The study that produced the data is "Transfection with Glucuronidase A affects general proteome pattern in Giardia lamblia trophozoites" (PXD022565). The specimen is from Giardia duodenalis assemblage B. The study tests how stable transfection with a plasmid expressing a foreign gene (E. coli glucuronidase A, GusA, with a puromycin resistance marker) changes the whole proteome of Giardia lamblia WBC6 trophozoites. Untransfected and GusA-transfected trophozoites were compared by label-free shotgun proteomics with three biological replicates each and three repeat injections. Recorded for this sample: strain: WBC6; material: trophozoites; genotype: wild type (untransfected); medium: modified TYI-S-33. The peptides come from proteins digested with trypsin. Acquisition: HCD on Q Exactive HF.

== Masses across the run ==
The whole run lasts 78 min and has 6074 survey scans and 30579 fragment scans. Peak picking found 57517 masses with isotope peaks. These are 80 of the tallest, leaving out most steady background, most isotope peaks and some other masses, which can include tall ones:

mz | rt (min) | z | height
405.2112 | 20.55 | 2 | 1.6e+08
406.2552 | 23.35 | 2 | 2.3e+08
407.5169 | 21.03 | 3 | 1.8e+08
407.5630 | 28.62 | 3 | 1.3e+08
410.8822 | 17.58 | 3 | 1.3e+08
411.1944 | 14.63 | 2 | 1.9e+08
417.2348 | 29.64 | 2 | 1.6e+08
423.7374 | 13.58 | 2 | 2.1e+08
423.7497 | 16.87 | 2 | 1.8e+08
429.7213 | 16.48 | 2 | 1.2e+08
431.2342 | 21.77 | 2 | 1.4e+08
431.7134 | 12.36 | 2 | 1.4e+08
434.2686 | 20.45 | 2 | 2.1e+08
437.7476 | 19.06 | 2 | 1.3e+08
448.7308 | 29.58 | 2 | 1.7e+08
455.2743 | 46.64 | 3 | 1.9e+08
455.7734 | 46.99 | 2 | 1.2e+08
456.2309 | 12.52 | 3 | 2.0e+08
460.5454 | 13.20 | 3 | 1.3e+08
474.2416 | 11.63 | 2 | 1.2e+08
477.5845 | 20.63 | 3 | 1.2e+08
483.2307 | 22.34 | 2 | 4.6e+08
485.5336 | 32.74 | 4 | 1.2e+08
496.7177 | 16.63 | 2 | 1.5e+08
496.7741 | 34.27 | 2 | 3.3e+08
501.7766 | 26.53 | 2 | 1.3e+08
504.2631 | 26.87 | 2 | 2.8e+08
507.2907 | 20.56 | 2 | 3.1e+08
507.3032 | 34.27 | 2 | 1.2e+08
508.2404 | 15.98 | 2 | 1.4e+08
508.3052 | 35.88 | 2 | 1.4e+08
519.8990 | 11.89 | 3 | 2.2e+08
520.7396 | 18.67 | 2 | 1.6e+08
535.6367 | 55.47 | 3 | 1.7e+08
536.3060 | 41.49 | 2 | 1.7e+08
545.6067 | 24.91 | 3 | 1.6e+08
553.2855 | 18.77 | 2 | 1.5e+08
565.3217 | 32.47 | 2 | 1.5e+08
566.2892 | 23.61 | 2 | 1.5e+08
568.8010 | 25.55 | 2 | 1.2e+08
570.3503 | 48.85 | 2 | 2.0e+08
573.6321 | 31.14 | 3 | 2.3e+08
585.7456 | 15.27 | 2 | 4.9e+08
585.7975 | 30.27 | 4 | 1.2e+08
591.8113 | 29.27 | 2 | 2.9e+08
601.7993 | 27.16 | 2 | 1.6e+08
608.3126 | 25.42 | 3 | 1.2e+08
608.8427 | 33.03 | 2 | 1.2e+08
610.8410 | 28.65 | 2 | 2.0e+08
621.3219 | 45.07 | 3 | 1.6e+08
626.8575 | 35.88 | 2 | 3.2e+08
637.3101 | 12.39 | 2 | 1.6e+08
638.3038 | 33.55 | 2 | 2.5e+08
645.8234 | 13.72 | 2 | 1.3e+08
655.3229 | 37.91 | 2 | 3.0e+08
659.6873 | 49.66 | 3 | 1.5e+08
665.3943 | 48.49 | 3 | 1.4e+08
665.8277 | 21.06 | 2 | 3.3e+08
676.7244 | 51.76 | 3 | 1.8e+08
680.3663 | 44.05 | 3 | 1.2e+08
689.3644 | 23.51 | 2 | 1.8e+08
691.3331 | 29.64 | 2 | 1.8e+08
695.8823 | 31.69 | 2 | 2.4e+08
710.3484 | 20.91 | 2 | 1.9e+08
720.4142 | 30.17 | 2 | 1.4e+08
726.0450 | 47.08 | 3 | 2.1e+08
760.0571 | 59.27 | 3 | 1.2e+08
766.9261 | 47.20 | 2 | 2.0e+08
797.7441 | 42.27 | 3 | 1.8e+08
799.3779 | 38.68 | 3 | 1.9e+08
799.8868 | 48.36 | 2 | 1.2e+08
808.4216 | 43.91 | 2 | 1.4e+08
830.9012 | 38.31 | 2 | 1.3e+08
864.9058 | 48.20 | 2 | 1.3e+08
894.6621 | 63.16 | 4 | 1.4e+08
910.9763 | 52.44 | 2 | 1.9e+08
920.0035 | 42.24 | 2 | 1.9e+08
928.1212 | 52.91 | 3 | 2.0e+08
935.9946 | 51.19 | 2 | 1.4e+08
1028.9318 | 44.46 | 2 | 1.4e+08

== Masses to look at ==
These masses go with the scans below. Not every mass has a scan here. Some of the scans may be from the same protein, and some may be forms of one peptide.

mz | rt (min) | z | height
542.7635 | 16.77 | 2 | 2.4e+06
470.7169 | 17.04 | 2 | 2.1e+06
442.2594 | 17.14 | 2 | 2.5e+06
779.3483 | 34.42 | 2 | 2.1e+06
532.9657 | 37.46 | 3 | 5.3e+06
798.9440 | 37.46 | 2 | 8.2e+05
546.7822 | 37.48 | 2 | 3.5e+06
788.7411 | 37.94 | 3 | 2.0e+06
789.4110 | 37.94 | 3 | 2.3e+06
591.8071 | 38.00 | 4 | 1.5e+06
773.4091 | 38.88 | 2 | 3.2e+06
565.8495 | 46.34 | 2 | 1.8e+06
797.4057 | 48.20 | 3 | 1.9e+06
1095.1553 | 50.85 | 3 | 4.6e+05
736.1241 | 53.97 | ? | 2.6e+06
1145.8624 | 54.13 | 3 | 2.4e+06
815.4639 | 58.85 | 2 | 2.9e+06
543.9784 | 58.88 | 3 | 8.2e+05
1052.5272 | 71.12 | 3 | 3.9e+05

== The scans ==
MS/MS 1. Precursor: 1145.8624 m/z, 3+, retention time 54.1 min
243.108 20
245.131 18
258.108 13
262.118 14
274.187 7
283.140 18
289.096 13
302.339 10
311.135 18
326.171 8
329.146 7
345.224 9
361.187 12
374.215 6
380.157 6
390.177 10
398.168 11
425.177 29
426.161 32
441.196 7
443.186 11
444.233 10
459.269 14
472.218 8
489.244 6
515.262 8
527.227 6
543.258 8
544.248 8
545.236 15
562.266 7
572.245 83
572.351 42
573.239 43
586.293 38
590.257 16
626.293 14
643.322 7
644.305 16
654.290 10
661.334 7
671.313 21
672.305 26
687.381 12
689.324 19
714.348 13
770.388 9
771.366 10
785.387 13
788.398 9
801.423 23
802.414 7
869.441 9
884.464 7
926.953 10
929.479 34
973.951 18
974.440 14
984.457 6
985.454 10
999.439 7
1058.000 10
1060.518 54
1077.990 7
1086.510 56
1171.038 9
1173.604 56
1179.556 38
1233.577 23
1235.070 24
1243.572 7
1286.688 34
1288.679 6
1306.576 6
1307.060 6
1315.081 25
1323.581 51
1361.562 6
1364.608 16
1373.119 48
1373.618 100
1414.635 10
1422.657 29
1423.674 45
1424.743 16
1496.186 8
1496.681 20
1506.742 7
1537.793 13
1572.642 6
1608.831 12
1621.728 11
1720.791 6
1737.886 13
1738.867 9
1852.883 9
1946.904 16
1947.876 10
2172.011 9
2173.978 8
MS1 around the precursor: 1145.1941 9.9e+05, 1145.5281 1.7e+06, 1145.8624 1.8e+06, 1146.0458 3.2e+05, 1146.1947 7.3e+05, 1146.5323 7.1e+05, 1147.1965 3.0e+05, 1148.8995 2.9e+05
Assignments: 243.108 (internal QN) | 245.131 (internal LM) | 258.108 (b3) | 262.118 (internal NF) | 274.187 (y2) | 289.096 (internal C(cam)Q) | 311.135 (b4-H2O) | 329.146 (b4) | 345.224 (y3) | 361.187 (internal NFV) | 390.177 (internal GANF) | 425.177 (b5-H2O) | 426.161 (b5-NH3) | 443.186 (b5) | 459.269 (y4) | 562.266 (a6) | 572.245 (b6-H2O) | 572.351 (y5) | 573.239 (b6-NH3) | 590.257 (b6) | 661.334 (a7) | 671.313 (b7-H2O) | 672.305 (b7-NH3) | 687.381 (y6) | 689.324 (b7) | 770.388 (b8-H2O) | 771.366 (b8-NH3) | 788.398 (b8) | 801.423 (y7) | 869.441 (y15 2+) | 926.953 (y16 2+) | 929.479 (y8) | 984.457 (y17 2+) | 1058.000 (y18 2+) | 1060.518 (y9) | 1077.990 (y19-NH3 2+) | 1086.510 (y19 2+) | 1171.038 (y20-NH3 2+) | 1173.604 (y10) | 1179.556 (y20 2+) | 1235.070 (y21-NH3 2+) | 1243.572 (y21 2+) | 1286.688 (y11) | 1315.081 (y22-NH3 2+) | 1323.581 (y22 2+) | 1364.608 (y23-NH3 2+) | 1373.119 (y23 2+) | 1373.618 (y23 2+ isotope) | 1422.657 (y24 2+) | 1496.186 (y25 2+) | 1496.681 (y25 2+ isotope) | 1537.793 (y13) | 1608.831 (y14) | 1621.728 (b29-NH3 2+) | 1737.886 (y15) | 1852.883 (y16) | 2172.011 (y19)
Top hit: EAGANFVVC(cam)QWGFDDEANHLLMQNDINAVR picked at isotope +2
Est. probability: 99%

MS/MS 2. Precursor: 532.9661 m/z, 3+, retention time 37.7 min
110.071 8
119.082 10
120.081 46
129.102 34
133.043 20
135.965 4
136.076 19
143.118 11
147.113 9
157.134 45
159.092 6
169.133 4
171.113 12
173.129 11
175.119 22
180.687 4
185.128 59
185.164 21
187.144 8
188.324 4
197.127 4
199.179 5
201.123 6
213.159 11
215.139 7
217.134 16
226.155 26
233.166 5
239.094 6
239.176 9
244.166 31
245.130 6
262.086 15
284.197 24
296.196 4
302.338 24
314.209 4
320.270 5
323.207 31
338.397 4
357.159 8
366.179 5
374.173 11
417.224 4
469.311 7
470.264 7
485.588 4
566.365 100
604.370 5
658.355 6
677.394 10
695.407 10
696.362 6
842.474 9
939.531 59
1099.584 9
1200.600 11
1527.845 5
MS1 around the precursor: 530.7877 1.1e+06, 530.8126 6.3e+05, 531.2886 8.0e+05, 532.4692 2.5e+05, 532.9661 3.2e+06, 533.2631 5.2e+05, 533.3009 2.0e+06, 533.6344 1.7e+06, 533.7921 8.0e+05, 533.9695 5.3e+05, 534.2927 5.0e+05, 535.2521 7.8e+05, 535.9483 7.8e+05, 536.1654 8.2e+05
Assignments: 120.081 (imm F) | 129.102 (y1-H2O) | 133.043 (imm C(cam)) | 143.118 (internal AV-CO) | 147.113 (y1) | 157.134 (a2) | 171.113 (internal AV) | 185.128 (b2) | 185.164 (internal VL-CO) | 187.144 (internal LT-CO) | 197.127 (internal LT-H2O) | 213.159 (internal VL) | 215.139 (internal LT) | 217.134 (internal PF-CO) | 226.155 (y2-H2O) | 244.166 (y2) | 245.130 (internal PF) | 262.086 (internal TC(cam)) | 284.197 (b3) | 296.196 (internal VLT-H2O) | 314.209 (internal VLT) | 323.207 (internal PPK) | 374.173 (internal PFE) | 469.311 (y4) | 470.264 (y8 2+) | 566.365 (y5) | 658.355 (b6) | 677.394 (y6-H2O) | 695.407 (y6) | 842.474 (y7) | 939.531 (y8) | 1200.600 (y10)
Top hit: IAVLTC(cam)PFEPPKPK
Est. probability: 99%

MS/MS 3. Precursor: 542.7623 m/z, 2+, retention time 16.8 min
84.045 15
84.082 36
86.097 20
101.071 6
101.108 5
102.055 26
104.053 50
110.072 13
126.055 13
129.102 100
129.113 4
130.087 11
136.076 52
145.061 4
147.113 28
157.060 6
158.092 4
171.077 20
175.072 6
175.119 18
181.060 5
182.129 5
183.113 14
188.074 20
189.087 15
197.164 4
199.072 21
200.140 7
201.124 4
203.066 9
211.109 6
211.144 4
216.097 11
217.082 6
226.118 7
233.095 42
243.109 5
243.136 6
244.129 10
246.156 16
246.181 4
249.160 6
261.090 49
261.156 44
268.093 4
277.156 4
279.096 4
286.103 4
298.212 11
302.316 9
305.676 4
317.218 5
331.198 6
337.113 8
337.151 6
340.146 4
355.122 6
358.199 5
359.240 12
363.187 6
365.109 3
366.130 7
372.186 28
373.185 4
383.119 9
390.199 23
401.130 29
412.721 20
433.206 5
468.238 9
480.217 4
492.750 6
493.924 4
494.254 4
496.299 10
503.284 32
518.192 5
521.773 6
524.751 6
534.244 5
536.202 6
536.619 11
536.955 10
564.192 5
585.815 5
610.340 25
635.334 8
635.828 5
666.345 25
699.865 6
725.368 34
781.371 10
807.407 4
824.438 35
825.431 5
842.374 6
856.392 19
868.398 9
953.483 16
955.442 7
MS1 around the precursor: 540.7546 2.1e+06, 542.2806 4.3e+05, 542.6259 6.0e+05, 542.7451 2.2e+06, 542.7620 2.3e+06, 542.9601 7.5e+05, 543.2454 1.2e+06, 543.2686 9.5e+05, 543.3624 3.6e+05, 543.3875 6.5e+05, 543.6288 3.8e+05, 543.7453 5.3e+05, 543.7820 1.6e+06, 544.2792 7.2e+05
Assignments: 84.045 (imm E-H2O) | 86.097 (imm L/I) | 102.055 (imm E) | 104.053 (imm M) | 110.072 (imm H) | 129.113 (imm R) | 158.092 (y1-NH3) | 175.119 (y1) | 233.095 (a2) | 246.156 (y2) | 261.090 (b2) | 305.676 (y5 2+) | 359.240 (y3) | 363.187 (y6 2+) | 412.721 (y7 2+) | 468.238 (y8-H2O 2+) | 480.217 (internal DNHI) | 496.299 (y4) | 610.340 (y5) | 725.368 (y6) | 807.407 (y7-NH3) | 824.438 (y7) | 953.483 (y8)
Top hit: MEVDNHIAR
Est. probability: 99%
Likely interfering peptide: ESSDYLENK, 2+, precursor 542.74. Ions: 147.113 (y1) | 217.082 (b2) | 261.156 (y2) | 390.199 (y3) | 503.284 (y4) | 666.345 (y5) | 781.371 (y6) | 955.442 (y8)

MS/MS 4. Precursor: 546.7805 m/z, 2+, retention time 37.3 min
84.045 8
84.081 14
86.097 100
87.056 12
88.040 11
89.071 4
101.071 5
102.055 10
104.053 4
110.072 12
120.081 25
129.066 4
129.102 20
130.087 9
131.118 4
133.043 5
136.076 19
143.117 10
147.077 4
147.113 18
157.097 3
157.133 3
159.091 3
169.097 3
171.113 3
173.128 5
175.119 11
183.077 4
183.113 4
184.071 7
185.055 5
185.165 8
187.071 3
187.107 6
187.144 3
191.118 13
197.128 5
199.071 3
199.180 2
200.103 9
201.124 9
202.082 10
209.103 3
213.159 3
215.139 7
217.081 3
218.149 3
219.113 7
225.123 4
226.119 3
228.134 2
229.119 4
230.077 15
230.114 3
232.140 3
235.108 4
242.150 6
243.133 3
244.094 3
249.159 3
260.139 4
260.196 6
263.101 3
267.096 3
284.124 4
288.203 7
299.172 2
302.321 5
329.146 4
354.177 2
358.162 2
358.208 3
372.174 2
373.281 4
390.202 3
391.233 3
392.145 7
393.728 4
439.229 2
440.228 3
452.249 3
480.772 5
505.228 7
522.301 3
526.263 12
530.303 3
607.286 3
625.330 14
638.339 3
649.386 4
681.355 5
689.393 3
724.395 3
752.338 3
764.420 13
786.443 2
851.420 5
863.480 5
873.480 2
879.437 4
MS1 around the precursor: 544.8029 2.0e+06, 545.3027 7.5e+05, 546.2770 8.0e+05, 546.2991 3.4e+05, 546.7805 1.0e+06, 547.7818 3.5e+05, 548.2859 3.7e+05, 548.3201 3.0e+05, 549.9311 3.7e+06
Assignments: 84.045 (imm E-H2O) | 84.081 (imm K-NH3) | 86.097 (imm L/I) | 87.056 (a1) | 88.040 (imm D) | 102.055 (imm E) | 120.081 (imm F) | 129.102 (y1-H2O) | 130.087 (y1-NH3) | 147.113 (y1) | 202.082 (a2) | 230.077 (b2) | 260.196 (y2) | 329.146 (b3) | 373.281 (y3) | 390.202 (internal FEL) | 392.145 (internal DFE) | 505.228 (internal DFEL) | 649.386 (y5) | 764.420 (y6) | 863.480 (y7)
Top hit: NDVDFELIK
Est. probability: 99%

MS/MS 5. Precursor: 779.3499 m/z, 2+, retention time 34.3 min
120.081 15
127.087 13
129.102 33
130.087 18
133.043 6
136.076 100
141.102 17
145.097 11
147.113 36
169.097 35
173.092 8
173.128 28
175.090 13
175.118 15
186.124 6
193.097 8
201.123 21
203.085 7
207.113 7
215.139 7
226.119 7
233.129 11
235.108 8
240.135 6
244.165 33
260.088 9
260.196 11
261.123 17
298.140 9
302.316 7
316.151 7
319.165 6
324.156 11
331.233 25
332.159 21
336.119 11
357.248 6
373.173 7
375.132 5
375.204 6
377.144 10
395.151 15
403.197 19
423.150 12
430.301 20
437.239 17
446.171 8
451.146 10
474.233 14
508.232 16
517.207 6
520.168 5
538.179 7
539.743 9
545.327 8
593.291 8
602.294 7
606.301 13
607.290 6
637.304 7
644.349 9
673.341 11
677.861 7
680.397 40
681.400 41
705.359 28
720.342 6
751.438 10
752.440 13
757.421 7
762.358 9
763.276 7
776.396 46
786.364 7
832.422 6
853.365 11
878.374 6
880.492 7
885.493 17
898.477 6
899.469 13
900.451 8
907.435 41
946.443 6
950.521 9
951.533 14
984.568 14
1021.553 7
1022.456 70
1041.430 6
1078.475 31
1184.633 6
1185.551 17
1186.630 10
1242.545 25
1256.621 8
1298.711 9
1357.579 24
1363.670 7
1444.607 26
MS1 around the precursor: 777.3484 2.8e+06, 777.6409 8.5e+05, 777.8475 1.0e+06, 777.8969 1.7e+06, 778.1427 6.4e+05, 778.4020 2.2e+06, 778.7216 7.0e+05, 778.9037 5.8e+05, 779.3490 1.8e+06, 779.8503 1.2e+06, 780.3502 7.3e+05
Assignments: 129.102 (y1-H2O) | 130.087 (y1-NH3) | 133.043 (imm C(cam)) | 136.076 (imm Y) | 147.113 (y1) | 173.128 (a2) | 201.123 (b2) | 260.088 (internal SDG) | 260.196 (y2) | 298.140 (b3-H2O) | 316.151 (b3) | 331.233 (y3) | 336.119 (internal DGY) | 373.173 (b4) | 375.132 (internal C(cam)DV) | 423.150 (internal SDGY) | 430.301 (y4) | 446.171 (internal AC(cam)DV) | 451.146 (internal DGYD) | 545.327 (y5) | 705.359 (y6) | 776.396 (y7) | 907.435 (y8) | 1022.456 (y9) | 1242.545 (y11) | 1357.579 (y12) | 1444.607 (y13)
Top hit: ISDGYDMAC(cam)DVAIK
Est. probability: 99%

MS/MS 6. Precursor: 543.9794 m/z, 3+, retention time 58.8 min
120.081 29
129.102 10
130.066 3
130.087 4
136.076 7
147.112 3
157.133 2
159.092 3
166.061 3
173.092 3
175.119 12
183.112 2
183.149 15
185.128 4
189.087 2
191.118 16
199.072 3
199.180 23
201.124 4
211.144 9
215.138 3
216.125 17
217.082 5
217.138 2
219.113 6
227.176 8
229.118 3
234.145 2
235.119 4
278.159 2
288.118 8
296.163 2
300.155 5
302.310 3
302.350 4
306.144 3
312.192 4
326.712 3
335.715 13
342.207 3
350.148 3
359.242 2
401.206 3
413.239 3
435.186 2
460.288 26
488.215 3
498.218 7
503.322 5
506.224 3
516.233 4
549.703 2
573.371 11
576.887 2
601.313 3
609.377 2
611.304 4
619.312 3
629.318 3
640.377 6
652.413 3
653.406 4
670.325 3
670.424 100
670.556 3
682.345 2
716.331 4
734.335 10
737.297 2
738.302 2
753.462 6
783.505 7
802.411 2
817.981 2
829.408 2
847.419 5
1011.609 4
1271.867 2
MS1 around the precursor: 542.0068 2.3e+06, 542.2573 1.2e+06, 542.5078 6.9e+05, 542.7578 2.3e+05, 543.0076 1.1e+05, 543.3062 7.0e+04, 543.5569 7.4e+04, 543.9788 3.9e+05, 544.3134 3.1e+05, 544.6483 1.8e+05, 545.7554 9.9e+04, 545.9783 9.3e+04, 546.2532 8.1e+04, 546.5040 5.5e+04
Assignments: 120.081 (imm F) | 157.133 (internal AL-CO) | 175.119 (y1) | 183.149 (internal IP-CO) | 185.128 (internal AL) | 189.087 (internal SE-CO) | 191.118 (a2) | 199.072 (internal SE-H2O) | 199.180 (internal II-CO) | 201.124 (internal LD-CO) | 211.144 (internal IP) | 215.138 (internal LT) | 217.082 (internal SE) | 219.113 (b2) | 227.176 (internal II) | 229.118 (internal LD) | 288.118 (internal SEA) | 300.155 (internal ALD) | 306.144 (b3) | 312.192 (internal PLT) | 326.712 (y6-H2O 2+) | 335.715 (y6 2+) | 359.242 (y3) | 401.206 (internal SEAL) | 413.239 (internal ALDI) | 435.186 (b4) | 460.288 (y4) | 488.215 (b5-H2O) | 506.224 (b5) | 573.371 (y5) | 619.312 (b6) | 652.413 (y6-H2O) | 670.424 (y6) | 716.331 (b7-H2O) | 734.335 (b7) | 783.505 (y7) | 829.408 (b8-H2O) | 847.419 (b8) | 1011.609 (y9)
Top hit: AFSEALDIIPLTLAR
Est. probability: 99%

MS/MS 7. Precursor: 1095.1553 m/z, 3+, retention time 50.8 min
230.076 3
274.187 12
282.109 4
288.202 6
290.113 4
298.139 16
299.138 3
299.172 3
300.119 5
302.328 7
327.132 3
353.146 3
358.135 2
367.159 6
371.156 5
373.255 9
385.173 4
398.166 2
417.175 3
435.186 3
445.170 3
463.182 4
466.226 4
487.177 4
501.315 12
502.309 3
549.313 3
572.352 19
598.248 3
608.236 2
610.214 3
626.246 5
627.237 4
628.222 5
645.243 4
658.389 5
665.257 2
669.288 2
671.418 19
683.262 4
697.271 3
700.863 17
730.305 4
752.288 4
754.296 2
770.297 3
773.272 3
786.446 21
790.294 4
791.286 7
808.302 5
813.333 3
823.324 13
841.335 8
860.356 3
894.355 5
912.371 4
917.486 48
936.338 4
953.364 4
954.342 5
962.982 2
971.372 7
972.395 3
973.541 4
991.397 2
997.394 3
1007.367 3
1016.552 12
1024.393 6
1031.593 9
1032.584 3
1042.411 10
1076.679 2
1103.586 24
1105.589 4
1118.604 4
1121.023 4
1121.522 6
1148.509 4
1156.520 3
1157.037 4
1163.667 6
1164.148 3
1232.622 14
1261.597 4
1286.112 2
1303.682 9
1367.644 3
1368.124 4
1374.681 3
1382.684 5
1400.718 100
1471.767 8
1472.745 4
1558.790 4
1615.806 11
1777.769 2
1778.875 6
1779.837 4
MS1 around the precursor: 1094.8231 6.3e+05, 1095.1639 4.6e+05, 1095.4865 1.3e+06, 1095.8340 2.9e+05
Assignments: none
Top hit: no confident match
Part of the spectrum fits: GANDESAYYAPDSYYGSAPAESVMDVAQVVR, 3+, precursor 1094.82. Ions: 274.187 (y2) | 358.135 (b4) | 373.255 (y3) | 487.177 (b5) | 501.315 (y4) | 572.352 (y5) | 645.243 (b7) | 671.418 (y6) | 786.446 (y7) | 917.486 (y8) | 971.372 (b9) | 1016.552 (y9) | 1042.411 (b10) | 1103.586 (y10) | 1232.622 (y11) | 1400.718 (y13) | 1471.767 (y14) | 1558.790 (y15) | 1615.806 (y16) | 1778.875 (y17)

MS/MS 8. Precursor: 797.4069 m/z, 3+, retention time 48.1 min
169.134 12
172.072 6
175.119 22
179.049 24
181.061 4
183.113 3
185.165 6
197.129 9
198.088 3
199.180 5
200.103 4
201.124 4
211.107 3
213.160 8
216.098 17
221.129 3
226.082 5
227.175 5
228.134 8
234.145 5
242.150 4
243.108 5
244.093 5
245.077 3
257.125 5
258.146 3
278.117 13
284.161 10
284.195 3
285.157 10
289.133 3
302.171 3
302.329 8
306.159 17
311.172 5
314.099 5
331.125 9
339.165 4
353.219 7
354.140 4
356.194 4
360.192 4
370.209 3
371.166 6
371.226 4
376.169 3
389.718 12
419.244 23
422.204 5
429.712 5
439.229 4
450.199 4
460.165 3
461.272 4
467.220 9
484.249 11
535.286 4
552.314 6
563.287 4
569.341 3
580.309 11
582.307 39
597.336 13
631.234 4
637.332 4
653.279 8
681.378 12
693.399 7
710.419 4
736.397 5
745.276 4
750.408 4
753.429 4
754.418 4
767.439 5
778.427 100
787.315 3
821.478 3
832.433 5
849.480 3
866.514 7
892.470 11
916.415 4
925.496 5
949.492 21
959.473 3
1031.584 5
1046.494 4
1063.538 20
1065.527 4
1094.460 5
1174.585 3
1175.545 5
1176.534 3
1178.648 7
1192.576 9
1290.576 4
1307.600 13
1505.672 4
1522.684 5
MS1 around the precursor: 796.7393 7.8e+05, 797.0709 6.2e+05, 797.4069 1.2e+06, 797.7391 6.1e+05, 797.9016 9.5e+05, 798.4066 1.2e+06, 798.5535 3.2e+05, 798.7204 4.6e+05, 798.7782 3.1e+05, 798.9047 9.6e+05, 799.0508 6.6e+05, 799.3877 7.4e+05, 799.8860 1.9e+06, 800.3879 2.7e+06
Assignments: 169.134 (internal PV-CO) | 172.072 (internal NG) | 175.119 (y1) | 197.129 (internal PV) | 198.088 (internal SQ-H2O) | 199.180 (internal LL-CO) | 200.103 (internal AQ) | 211.107 (b2-NH3) | 216.098 (internal SQ) | 227.175 (internal LL) | 228.134 (b2) | 242.150 (internal QL) | 243.108 (internal NGA) | 244.093 (internal QD) | 245.077 (internal DE) | 257.125 (internal GAQ) | 284.195 (internal LLG) | 285.157 (b3) | 289.133 (y2-NH3) | 306.159 (y2) | 311.172 (internal NPV) | 331.125 (internal SQD) | 339.165 (b4-NH3) | 356.194 (b4) | 360.192 (internal PVY) | 370.209 (internal GAQL) | 371.166 (internal NGAQ) | 389.718 (y6 2+) | 419.244 (y3) | 460.165 (internal SQDE) | 467.220 (b5-NH3) | 484.249 (b5) | 569.341 (a6) | 580.309 (b6-NH3) | 582.307 (y4) | 597.336 (b6) | 681.378 (y5) | 693.399 (b7-NH3) | 710.419 (b7) | 750.408 (b8-NH3) | 767.439 (b8) | 778.427 (y6) | 849.480 (b9-NH3) | 866.514 (b9) | 892.470 (y7) | 949.492 (y8) | 1046.494 (y9-NH3) | 1063.538 (y9) | 1175.545 (y10-NH3) | 1192.576 (y10) | 1290.576 (y11-NH3) | 1307.600 (y11) | 1505.672 (y13-NH3) | 1522.684 (y13)
Top hit: INGAQLLGVSQDENGNPVYLMR picked at isotope +2
Est. probability: 99%

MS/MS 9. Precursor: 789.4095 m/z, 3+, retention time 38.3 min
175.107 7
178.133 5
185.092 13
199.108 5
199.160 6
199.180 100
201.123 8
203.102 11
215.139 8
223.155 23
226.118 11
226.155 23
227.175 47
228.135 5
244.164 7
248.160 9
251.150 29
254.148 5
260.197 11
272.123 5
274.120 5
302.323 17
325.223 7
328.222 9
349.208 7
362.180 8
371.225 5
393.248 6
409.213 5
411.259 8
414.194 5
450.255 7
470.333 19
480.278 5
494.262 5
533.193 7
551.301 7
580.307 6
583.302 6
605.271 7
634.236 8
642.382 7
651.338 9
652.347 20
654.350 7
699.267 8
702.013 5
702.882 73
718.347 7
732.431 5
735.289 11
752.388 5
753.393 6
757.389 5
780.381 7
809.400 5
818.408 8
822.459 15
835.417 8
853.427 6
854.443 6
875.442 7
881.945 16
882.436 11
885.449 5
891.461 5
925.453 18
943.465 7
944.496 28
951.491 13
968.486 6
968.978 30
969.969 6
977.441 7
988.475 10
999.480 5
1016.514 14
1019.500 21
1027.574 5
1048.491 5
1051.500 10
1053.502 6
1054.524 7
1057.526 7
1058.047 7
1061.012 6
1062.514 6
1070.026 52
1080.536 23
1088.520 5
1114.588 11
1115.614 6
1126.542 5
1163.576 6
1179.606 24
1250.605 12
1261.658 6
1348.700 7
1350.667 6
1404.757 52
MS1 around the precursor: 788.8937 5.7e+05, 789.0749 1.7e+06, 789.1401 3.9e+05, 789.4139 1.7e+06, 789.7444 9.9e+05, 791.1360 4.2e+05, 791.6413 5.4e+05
Assignments: 223.155 (a2) | 251.150 (b2) | 260.197 (y2) | 362.180 (b3-H2O) | 470.333 (y4) | 580.307 (b5) | 651.338 (b6) | 752.388 (b7) | 753.393 (b7 isotope) | 835.417 (b8-H2O) | 853.427 (b8) | 1016.514 (b9) | 1027.574 (y9) | 1057.526 (y19 2+) | 1250.605 (b11) | 1261.658 (y11) | 1348.700 (y12)
Top hit: HLESIATTYSFSADNKEPLIK picked at isotope +2
Est. probability: 90%
Likely interfering peptide: LLTTSSWGDPKVEEGLTTTTTK, 3+, precursor 789.08. Ions: 227.175 (b2) | 248.160 (y2) | 328.222 (b3) | 349.208 (y3) | 450.255 (y4) | 551.301 (y5) | 652.347 (y6) | 822.459 (y8) | 951.491 (y9) | 1080.536 (y10) | 1179.606 (y11) | 1404.757 (y13)

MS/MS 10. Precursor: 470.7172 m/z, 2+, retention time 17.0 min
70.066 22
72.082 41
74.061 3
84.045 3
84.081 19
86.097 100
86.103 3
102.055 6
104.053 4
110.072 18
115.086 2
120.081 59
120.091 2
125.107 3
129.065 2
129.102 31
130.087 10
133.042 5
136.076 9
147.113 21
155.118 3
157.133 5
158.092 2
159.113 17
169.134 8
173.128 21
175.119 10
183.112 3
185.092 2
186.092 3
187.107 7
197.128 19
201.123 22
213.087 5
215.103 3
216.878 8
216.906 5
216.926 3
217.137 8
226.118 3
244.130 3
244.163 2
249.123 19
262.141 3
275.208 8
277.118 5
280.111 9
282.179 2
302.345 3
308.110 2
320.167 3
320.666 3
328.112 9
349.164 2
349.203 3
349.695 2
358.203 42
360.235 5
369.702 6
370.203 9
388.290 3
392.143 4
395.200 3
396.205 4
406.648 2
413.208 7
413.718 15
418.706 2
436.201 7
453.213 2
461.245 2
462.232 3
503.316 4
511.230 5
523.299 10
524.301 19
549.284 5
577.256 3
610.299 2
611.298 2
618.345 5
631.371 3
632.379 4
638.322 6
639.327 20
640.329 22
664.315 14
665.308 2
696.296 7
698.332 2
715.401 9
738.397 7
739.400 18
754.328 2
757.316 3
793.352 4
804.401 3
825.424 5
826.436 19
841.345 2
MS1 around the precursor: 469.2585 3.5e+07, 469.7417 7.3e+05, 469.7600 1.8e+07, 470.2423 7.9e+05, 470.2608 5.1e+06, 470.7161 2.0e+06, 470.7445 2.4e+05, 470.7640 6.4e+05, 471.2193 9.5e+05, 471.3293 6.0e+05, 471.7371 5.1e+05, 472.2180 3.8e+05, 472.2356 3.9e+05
Assignments: 84.045 (imm E-H2O) | 84.081 (imm K-NH3) | 86.097 (imm L/I) | 102.055 (imm E) | 120.081 (imm F) | 129.102 (y1-H2O) | 130.087 (y1-NH3) | 147.113 (y1) | 244.130 (y2-H2O) | 249.123 (a2) | 262.141 (y2) | 277.118 (b2) | 392.143 (b3) | 436.201 (y4) | 549.284 (y5) | 664.315 (y6) | 793.352 (y7)
Top hit: FEDISSDK
Est. probability: 99%

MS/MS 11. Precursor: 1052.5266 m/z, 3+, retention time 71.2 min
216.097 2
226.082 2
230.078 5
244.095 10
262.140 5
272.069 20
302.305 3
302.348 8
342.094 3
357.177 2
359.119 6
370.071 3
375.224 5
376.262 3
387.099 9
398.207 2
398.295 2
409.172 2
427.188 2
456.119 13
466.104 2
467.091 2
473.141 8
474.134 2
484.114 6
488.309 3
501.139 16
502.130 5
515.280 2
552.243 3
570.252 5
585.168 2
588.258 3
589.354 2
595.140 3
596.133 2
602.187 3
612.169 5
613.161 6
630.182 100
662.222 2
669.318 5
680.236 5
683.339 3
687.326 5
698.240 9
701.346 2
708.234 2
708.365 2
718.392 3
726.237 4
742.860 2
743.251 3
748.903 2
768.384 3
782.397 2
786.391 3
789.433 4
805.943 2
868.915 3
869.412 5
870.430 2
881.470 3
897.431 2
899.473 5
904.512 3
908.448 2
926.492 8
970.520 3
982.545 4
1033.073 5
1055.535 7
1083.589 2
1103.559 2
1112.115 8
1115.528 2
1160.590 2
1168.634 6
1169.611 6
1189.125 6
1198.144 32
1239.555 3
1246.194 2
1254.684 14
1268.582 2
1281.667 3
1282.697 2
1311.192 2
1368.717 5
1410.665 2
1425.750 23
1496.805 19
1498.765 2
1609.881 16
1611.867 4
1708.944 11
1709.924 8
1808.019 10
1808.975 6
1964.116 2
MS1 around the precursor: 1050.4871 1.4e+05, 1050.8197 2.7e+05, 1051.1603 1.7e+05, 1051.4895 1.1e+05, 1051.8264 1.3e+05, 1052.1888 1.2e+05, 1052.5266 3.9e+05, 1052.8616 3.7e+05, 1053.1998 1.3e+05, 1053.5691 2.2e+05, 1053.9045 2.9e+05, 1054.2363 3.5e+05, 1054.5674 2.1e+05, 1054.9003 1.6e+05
Assignments: 216.097 (internal AGS) | 230.078 (internal DN) | 244.095 (internal QD) | 262.140 (y2) | 272.069 (b2-NH3) | 357.177 (internal NEI) | 359.119 (internal DNE) | 375.224 (y3) | 387.099 (b3-NH3) | 488.309 (y4) | 501.139 (b4-NH3) | 589.354 (y5) | 630.182 (b5-NH3) | 718.392 (y6) | 748.903 (y14 2+) | 789.433 (y7) | 904.512 (y17 2+) | 926.492 (y8) | 982.545 (y19 2+) | 1033.073 (y20 2+) | 1055.535 (y9) | 1083.589 (y21 2+) | 1112.115 (y22 2+) | 1168.634 (y10) | 1169.611 (y23 2+) | 1189.125 (y24-H2O 2+) | 1198.144 (y24 2+) | 1254.684 (y25 2+) | 1368.717 (y12) | 1425.750 (y13) | 1496.805 (y14) | 1609.881 (y15) | 1708.944 (y16) | 1808.019 (y17) | 1964.116 (y19)
Top hit: C(cam)QDNEIGDGTTGVVVLAGSLLEHAETLLDK picked at isotope +1
Est. probability: 95%

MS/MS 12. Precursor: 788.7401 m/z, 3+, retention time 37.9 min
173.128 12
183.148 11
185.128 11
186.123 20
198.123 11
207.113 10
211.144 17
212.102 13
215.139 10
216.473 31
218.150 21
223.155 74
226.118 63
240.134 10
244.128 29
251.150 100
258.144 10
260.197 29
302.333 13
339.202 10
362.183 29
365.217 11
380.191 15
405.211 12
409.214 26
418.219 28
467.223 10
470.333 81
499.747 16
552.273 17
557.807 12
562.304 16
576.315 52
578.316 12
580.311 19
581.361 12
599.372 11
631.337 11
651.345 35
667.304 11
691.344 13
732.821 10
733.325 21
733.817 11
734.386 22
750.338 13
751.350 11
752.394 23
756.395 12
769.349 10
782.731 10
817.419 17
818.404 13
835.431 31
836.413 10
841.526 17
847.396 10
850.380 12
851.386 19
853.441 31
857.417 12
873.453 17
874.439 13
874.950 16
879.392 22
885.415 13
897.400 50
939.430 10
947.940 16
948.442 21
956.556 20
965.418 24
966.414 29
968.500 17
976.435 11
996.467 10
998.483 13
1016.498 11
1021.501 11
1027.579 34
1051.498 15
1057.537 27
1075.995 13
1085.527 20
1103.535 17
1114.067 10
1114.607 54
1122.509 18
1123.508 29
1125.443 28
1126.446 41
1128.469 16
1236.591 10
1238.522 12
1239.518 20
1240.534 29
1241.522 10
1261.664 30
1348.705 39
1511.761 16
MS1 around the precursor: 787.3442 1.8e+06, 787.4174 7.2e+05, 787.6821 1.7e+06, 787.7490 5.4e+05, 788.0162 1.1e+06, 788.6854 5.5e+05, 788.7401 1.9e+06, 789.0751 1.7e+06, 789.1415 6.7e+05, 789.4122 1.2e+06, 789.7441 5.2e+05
Assignments: 183.148 (internal PL-CO) | 185.128 (internal IA) | 211.144 (internal PL) | 223.155 (a2) | 240.134 (internal KE-H2O) | 251.150 (b2) | 258.144 (internal KE) | 260.197 (y2) | 362.183 (b3-H2O) | 380.191 (b3) | 418.219 (b8-H2O 2+) | 467.223 (b4) | 470.333 (y4) | 499.747 (b9-H2O 2+) | 552.273 (b10 2+) | 557.807 (y10 2+) | 562.304 (b5-H2O) | 580.311 (b5) | 581.361 (y5-H2O) | 599.372 (y5) | 631.337 (y11 2+) | 651.345 (b6) | 734.386 (b7-H2O) | 752.394 (b7) | 756.395 (y13 2+) | 782.731 (precursor-H2O 3+) | 835.431 (b8-H2O) | 841.526 (y7) | 853.441 (b8) | 939.430 (b17-NH3 2+) | 947.940 (b17 2+) | 948.442 (b17 2+ isotope) | 956.556 (y8) | 996.467 (b18 2+) | 998.483 (b9-H2O) | 1016.498 (b9) | 1027.579 (y9) | 1057.537 (y19 2+) | 1085.527 (b10-H2O) | 1103.535 (b10) | 1114.067 (y20 2+) | 1114.607 (y10) | 1261.664 (y11) | 1348.705 (y12) | 1511.761 (y13)
Top hit: HLESIATTYSFSADNKEPLIK
Est. probability: 99%

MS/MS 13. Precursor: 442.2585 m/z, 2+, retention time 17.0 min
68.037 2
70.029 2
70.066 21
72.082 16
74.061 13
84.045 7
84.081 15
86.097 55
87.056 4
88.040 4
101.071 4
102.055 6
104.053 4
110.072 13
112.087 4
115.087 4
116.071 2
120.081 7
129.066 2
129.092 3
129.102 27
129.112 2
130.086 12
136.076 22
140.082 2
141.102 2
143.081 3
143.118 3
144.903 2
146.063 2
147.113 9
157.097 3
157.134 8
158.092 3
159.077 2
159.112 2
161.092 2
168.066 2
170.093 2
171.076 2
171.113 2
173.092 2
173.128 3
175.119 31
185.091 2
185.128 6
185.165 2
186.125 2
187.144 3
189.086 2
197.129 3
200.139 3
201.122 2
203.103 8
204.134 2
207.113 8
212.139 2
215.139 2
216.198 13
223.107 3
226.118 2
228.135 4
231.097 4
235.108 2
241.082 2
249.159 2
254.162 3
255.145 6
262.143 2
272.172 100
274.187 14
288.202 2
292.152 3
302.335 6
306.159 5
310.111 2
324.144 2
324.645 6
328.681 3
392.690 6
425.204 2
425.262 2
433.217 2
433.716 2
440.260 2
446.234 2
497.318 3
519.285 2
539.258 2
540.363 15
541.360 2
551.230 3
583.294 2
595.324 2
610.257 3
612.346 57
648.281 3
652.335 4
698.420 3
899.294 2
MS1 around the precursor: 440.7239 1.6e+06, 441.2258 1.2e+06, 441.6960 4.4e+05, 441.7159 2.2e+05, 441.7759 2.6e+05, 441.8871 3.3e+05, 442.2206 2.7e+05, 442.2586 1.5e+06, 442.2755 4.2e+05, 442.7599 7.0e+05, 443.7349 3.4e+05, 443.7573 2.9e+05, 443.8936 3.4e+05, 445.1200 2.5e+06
Assignments: none
Top hit: unassigned

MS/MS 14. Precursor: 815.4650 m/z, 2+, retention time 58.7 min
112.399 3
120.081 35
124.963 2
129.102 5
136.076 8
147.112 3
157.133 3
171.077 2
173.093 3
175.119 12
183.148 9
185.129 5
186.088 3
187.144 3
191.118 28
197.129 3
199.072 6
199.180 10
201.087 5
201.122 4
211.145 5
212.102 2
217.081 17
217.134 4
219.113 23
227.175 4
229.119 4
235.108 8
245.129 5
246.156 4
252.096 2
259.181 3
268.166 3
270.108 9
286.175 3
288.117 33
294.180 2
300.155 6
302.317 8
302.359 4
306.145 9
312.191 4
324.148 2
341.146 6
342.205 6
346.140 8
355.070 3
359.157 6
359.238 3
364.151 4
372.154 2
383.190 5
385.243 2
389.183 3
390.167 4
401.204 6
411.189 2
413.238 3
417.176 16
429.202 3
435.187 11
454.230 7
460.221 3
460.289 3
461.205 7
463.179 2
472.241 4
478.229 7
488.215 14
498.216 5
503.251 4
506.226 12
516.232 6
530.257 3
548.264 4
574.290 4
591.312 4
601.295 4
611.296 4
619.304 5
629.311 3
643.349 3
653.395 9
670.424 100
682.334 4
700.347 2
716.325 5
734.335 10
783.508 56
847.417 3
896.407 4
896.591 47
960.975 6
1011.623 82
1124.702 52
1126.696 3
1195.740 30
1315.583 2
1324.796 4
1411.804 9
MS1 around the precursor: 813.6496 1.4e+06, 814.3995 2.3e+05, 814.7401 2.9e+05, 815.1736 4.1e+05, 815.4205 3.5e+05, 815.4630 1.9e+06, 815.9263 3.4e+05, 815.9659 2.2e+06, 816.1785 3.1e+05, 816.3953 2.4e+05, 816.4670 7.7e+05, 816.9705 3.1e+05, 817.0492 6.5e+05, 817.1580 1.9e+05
Same neutral mass as scan 6, in a different charge state and at about the same time. The peaks in common include that scan's b7, b8, y1, y3, y4, y6, y7 and y9.
Assignments: 120.081 (imm F) | 157.133 (internal AL-CO) | 173.093 (internal EA-CO) | 175.119 (y1) | 183.148 (internal IP-CO) | 185.129 (internal AL) | 191.118 (a2) | 199.072 (internal SE-H2O) | 199.180 (internal II-CO) | 201.087 (internal EA) | 201.122 (internal LD-CO) | 211.145 (internal IP) | 217.081 (internal SE) | 219.113 (b2) | 227.175 (internal II) | 229.119 (internal LD) | 235.108 (internal FS) | 246.156 (y2) | 268.166 (internal TLA-H2O) | 270.108 (internal SEA-H2O) | 286.175 (internal TLA) | 288.117 (internal SEA) | 294.180 (internal PLT-H2O) | 300.155 (internal ALD) | 306.145 (b3) | 312.191 (internal PLT) | 342.205 (internal LDI) | 346.140 (internal FSE-H2O) | 359.238 (y3) | 364.151 (internal FSE) | 401.204 (internal SEAL) | 413.238 (internal ALDI) | 417.176 (b4-H2O) | 435.187 (b4) | 460.289 (y4) | 478.229 (a5) | 488.215 (b5-H2O) | 506.226 (b5) | 591.312 (a6) | 601.295 (b6-H2O) | 619.304 (b6) | 653.395 (y6-NH3) | 670.424 (y6) | 716.325 (b7-H2O) | 734.335 (b7) | 783.508 (y7) | 847.417 (b8) | 896.591 (y8) | 1011.623 (y9) | 1124.702 (y10) | 1195.740 (y11) | 1324.796 (y12) | 1411.804 (y13)
Top hit: AFSEALDIIPLTLAR
Est. probability: 99%

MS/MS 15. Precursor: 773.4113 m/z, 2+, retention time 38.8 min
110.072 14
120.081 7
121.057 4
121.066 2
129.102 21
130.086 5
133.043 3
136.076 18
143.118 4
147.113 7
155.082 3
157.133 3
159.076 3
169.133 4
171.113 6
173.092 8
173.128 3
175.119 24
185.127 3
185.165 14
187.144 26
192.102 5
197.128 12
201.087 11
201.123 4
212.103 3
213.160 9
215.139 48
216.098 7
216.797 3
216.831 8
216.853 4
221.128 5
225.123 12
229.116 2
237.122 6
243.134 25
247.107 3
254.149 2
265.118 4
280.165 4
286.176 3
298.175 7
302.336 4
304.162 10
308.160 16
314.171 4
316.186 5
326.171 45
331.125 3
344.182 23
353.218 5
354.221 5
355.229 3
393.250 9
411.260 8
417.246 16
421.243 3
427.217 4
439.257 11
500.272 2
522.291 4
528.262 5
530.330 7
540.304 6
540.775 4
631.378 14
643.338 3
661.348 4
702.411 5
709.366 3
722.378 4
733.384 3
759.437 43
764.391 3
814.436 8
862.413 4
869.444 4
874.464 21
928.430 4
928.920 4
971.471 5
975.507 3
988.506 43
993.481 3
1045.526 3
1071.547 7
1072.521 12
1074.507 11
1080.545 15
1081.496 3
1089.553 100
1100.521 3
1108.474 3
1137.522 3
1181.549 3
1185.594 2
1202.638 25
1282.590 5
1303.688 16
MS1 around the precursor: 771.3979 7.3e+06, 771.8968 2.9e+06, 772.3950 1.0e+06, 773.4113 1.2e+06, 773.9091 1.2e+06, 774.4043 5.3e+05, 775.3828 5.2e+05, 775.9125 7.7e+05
Assignments: 155.082 (internal AT-H2O) | 173.092 (internal AT) | 175.119 (y1) | 215.139 (a2) | 216.098 (internal TN) | 225.123 (b2-H2O) | 243.134 (b2) | 286.176 (internal ATI) | 304.162 (y2) | 316.186 (a3) | 326.171 (b3-H2O) | 331.125 (internal TND) | 344.182 (b3) | 417.246 (y3) | 439.257 (b4-H2O) | 530.330 (y4) | 540.304 (b5-H2O) | 631.378 (y5) | 643.338 (y12-H2O 2+) | 702.411 (y6) | 759.437 (y7) | 874.464 (y8) | 971.471 (y9-NH3) | 988.506 (y9) | 1071.547 (y10-H2O) | 1072.521 (y10-NH3) | 1089.553 (y10) | 1202.638 (y11) | 1303.688 (y12)
Top hit: ELTITNDGATILER
Est. probability: 99%

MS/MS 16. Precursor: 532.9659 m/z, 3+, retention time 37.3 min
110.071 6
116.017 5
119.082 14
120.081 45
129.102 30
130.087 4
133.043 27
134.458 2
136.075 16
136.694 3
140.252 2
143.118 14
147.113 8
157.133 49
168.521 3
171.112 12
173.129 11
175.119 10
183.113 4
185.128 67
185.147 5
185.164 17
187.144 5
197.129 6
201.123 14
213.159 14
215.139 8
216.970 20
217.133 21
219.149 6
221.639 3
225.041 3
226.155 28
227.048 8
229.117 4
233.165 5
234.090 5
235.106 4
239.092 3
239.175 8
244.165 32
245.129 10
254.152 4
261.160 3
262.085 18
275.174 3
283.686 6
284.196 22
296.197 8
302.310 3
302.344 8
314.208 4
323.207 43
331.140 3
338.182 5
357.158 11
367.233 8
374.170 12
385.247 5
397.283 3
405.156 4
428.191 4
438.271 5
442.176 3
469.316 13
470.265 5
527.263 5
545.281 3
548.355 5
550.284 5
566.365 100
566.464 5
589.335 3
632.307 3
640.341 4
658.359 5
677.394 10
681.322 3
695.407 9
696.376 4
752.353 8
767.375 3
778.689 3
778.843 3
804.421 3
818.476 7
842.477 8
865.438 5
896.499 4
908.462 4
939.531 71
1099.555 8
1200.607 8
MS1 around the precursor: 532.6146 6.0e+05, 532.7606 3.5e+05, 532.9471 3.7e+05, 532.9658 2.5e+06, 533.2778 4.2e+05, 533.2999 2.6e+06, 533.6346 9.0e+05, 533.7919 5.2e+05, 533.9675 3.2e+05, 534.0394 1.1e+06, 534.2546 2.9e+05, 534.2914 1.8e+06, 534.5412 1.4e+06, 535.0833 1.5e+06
The same precursor as scan 2 and at about the same time. The peaks in common include scan 2's y2, y4, y5, y6, y7, y8, y8 2+ and y10.
Assignments: 120.081 (imm F) | 129.102 (y1-H2O) | 130.087 (y1-NH3) | 133.043 (imm C(cam)) | 143.118 (internal AV-CO) | 147.113 (y1) | 157.133 (a2) | 171.112 (internal AV) | 185.128 (b2) | 185.164 (internal VL-CO) | 187.144 (internal LT-CO) | 197.129 (internal LT-H2O) | 213.159 (internal VL) | 215.139 (internal LT) | 217.133 (internal PF-CO) | 226.155 (y2-H2O) | 234.090 (internal TC(cam)-CO) | 244.165 (y2) | 245.129 (internal PF) | 262.085 (internal TC(cam)) | 275.174 (y5-NH3 2+) | 283.686 (y5 2+) | 284.196 (b3) | 296.197 (internal VLT-H2O) | 314.208 (internal VLT) | 323.207 (internal PPK) | 374.170 (internal PFE) | 385.247 (internal AVLT) | 397.283 (b4) | 405.156 (internal C(cam)PF) | 469.316 (y4) | 470.265 (y8 2+) | 550.284 (y9 2+) | 566.365 (y5) | 640.341 (b6-H2O) | 658.359 (b6) | 677.394 (y6-H2O) | 695.407 (y6) | 842.477 (y7) | 939.531 (y8) | 1099.555 (y9) | 1200.607 (y10)
Top hit: IAVLTC(cam)PFEPPKPK
Est. probability: 99%

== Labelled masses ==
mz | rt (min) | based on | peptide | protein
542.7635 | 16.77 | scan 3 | MEVDNHIAR | T-complex protein 1 subunit epsilon (A0A132NPY1)
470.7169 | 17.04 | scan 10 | FEDISSDK | T-complex protein 1 subunit epsilon (A0A132NPY1)
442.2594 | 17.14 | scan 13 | not assigned | -
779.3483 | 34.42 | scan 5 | ISDGYDMAC(cam)DVAIK | T-complex protein 1 subunit epsilon (A0A132NPY1)
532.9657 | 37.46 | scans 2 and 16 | IAVLTC(cam)PFEPPKPK | T-complex protein 1 subunit epsilon (A0A132NPY1)
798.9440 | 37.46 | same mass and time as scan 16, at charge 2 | IAVLTC(cam)PFEPPKPK | T-complex protein 1 subunit epsilon (A0A132NPY1)
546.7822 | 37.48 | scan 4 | NDVDFELIK | T-complex protein 1 subunit epsilon (A0A132NPY1)
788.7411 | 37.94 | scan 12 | HLESIATTYSFSADNKEPLIK | T-complex protein 1 subunit epsilon (A0A132NPY1)
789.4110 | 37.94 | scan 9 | HLESIATTYSFSADNKEPLIK picked at isotope +2 | T-complex protein 1 subunit epsilon (A0A132NPY1)
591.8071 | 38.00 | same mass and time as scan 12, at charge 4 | HLESIATTYSFSADNKEPLIK | T-complex protein 1 subunit epsilon (A0A132NPY1)
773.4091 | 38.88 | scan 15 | ELTITNDGATILER | T-complex protein 1 subunit epsilon (A0A132NPY1)
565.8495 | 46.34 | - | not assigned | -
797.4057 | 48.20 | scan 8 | INGAQLLGVSQDENGNPVYLMR picked at isotope +2 | T-complex protein 1 subunit epsilon (A0A132NPY1)
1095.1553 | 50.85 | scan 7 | not assigned | -
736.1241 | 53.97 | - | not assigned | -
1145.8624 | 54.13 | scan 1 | EAGANFVVC(cam)QWGFDDEANHLLMQNDINAVR picked at isotope +2 | T-complex protein 1 subunit epsilon (A0A132NPY1)
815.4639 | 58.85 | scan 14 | AFSEALDIIPLTLAR | T-complex protein 1 subunit epsilon (A0A132NPY1)
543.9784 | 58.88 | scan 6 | AFSEALDIIPLTLAR | T-complex protein 1 subunit epsilon (A0A132NPY1)
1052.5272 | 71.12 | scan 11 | C(cam)QDNEIGDGTTGVVVLAGSLLEHAETLLDK picked at isotope +1 | T-complex protein 1 subunit epsilon (A0A132NPY1)

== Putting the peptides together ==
- Scans 1, 2, 3, 4, 5, 6, 8, 9, 10, 11, 12, 14, 15 and 16: 11 peptides of T-complex protein 1 subunit epsilon (QR46_4181, A0A132NPY1). These scans cover residues 5-26, 73-95, 103-132, 139-173, 208-216, 254-267, 300-329, 351-358 and 465-479 of its 553 residues.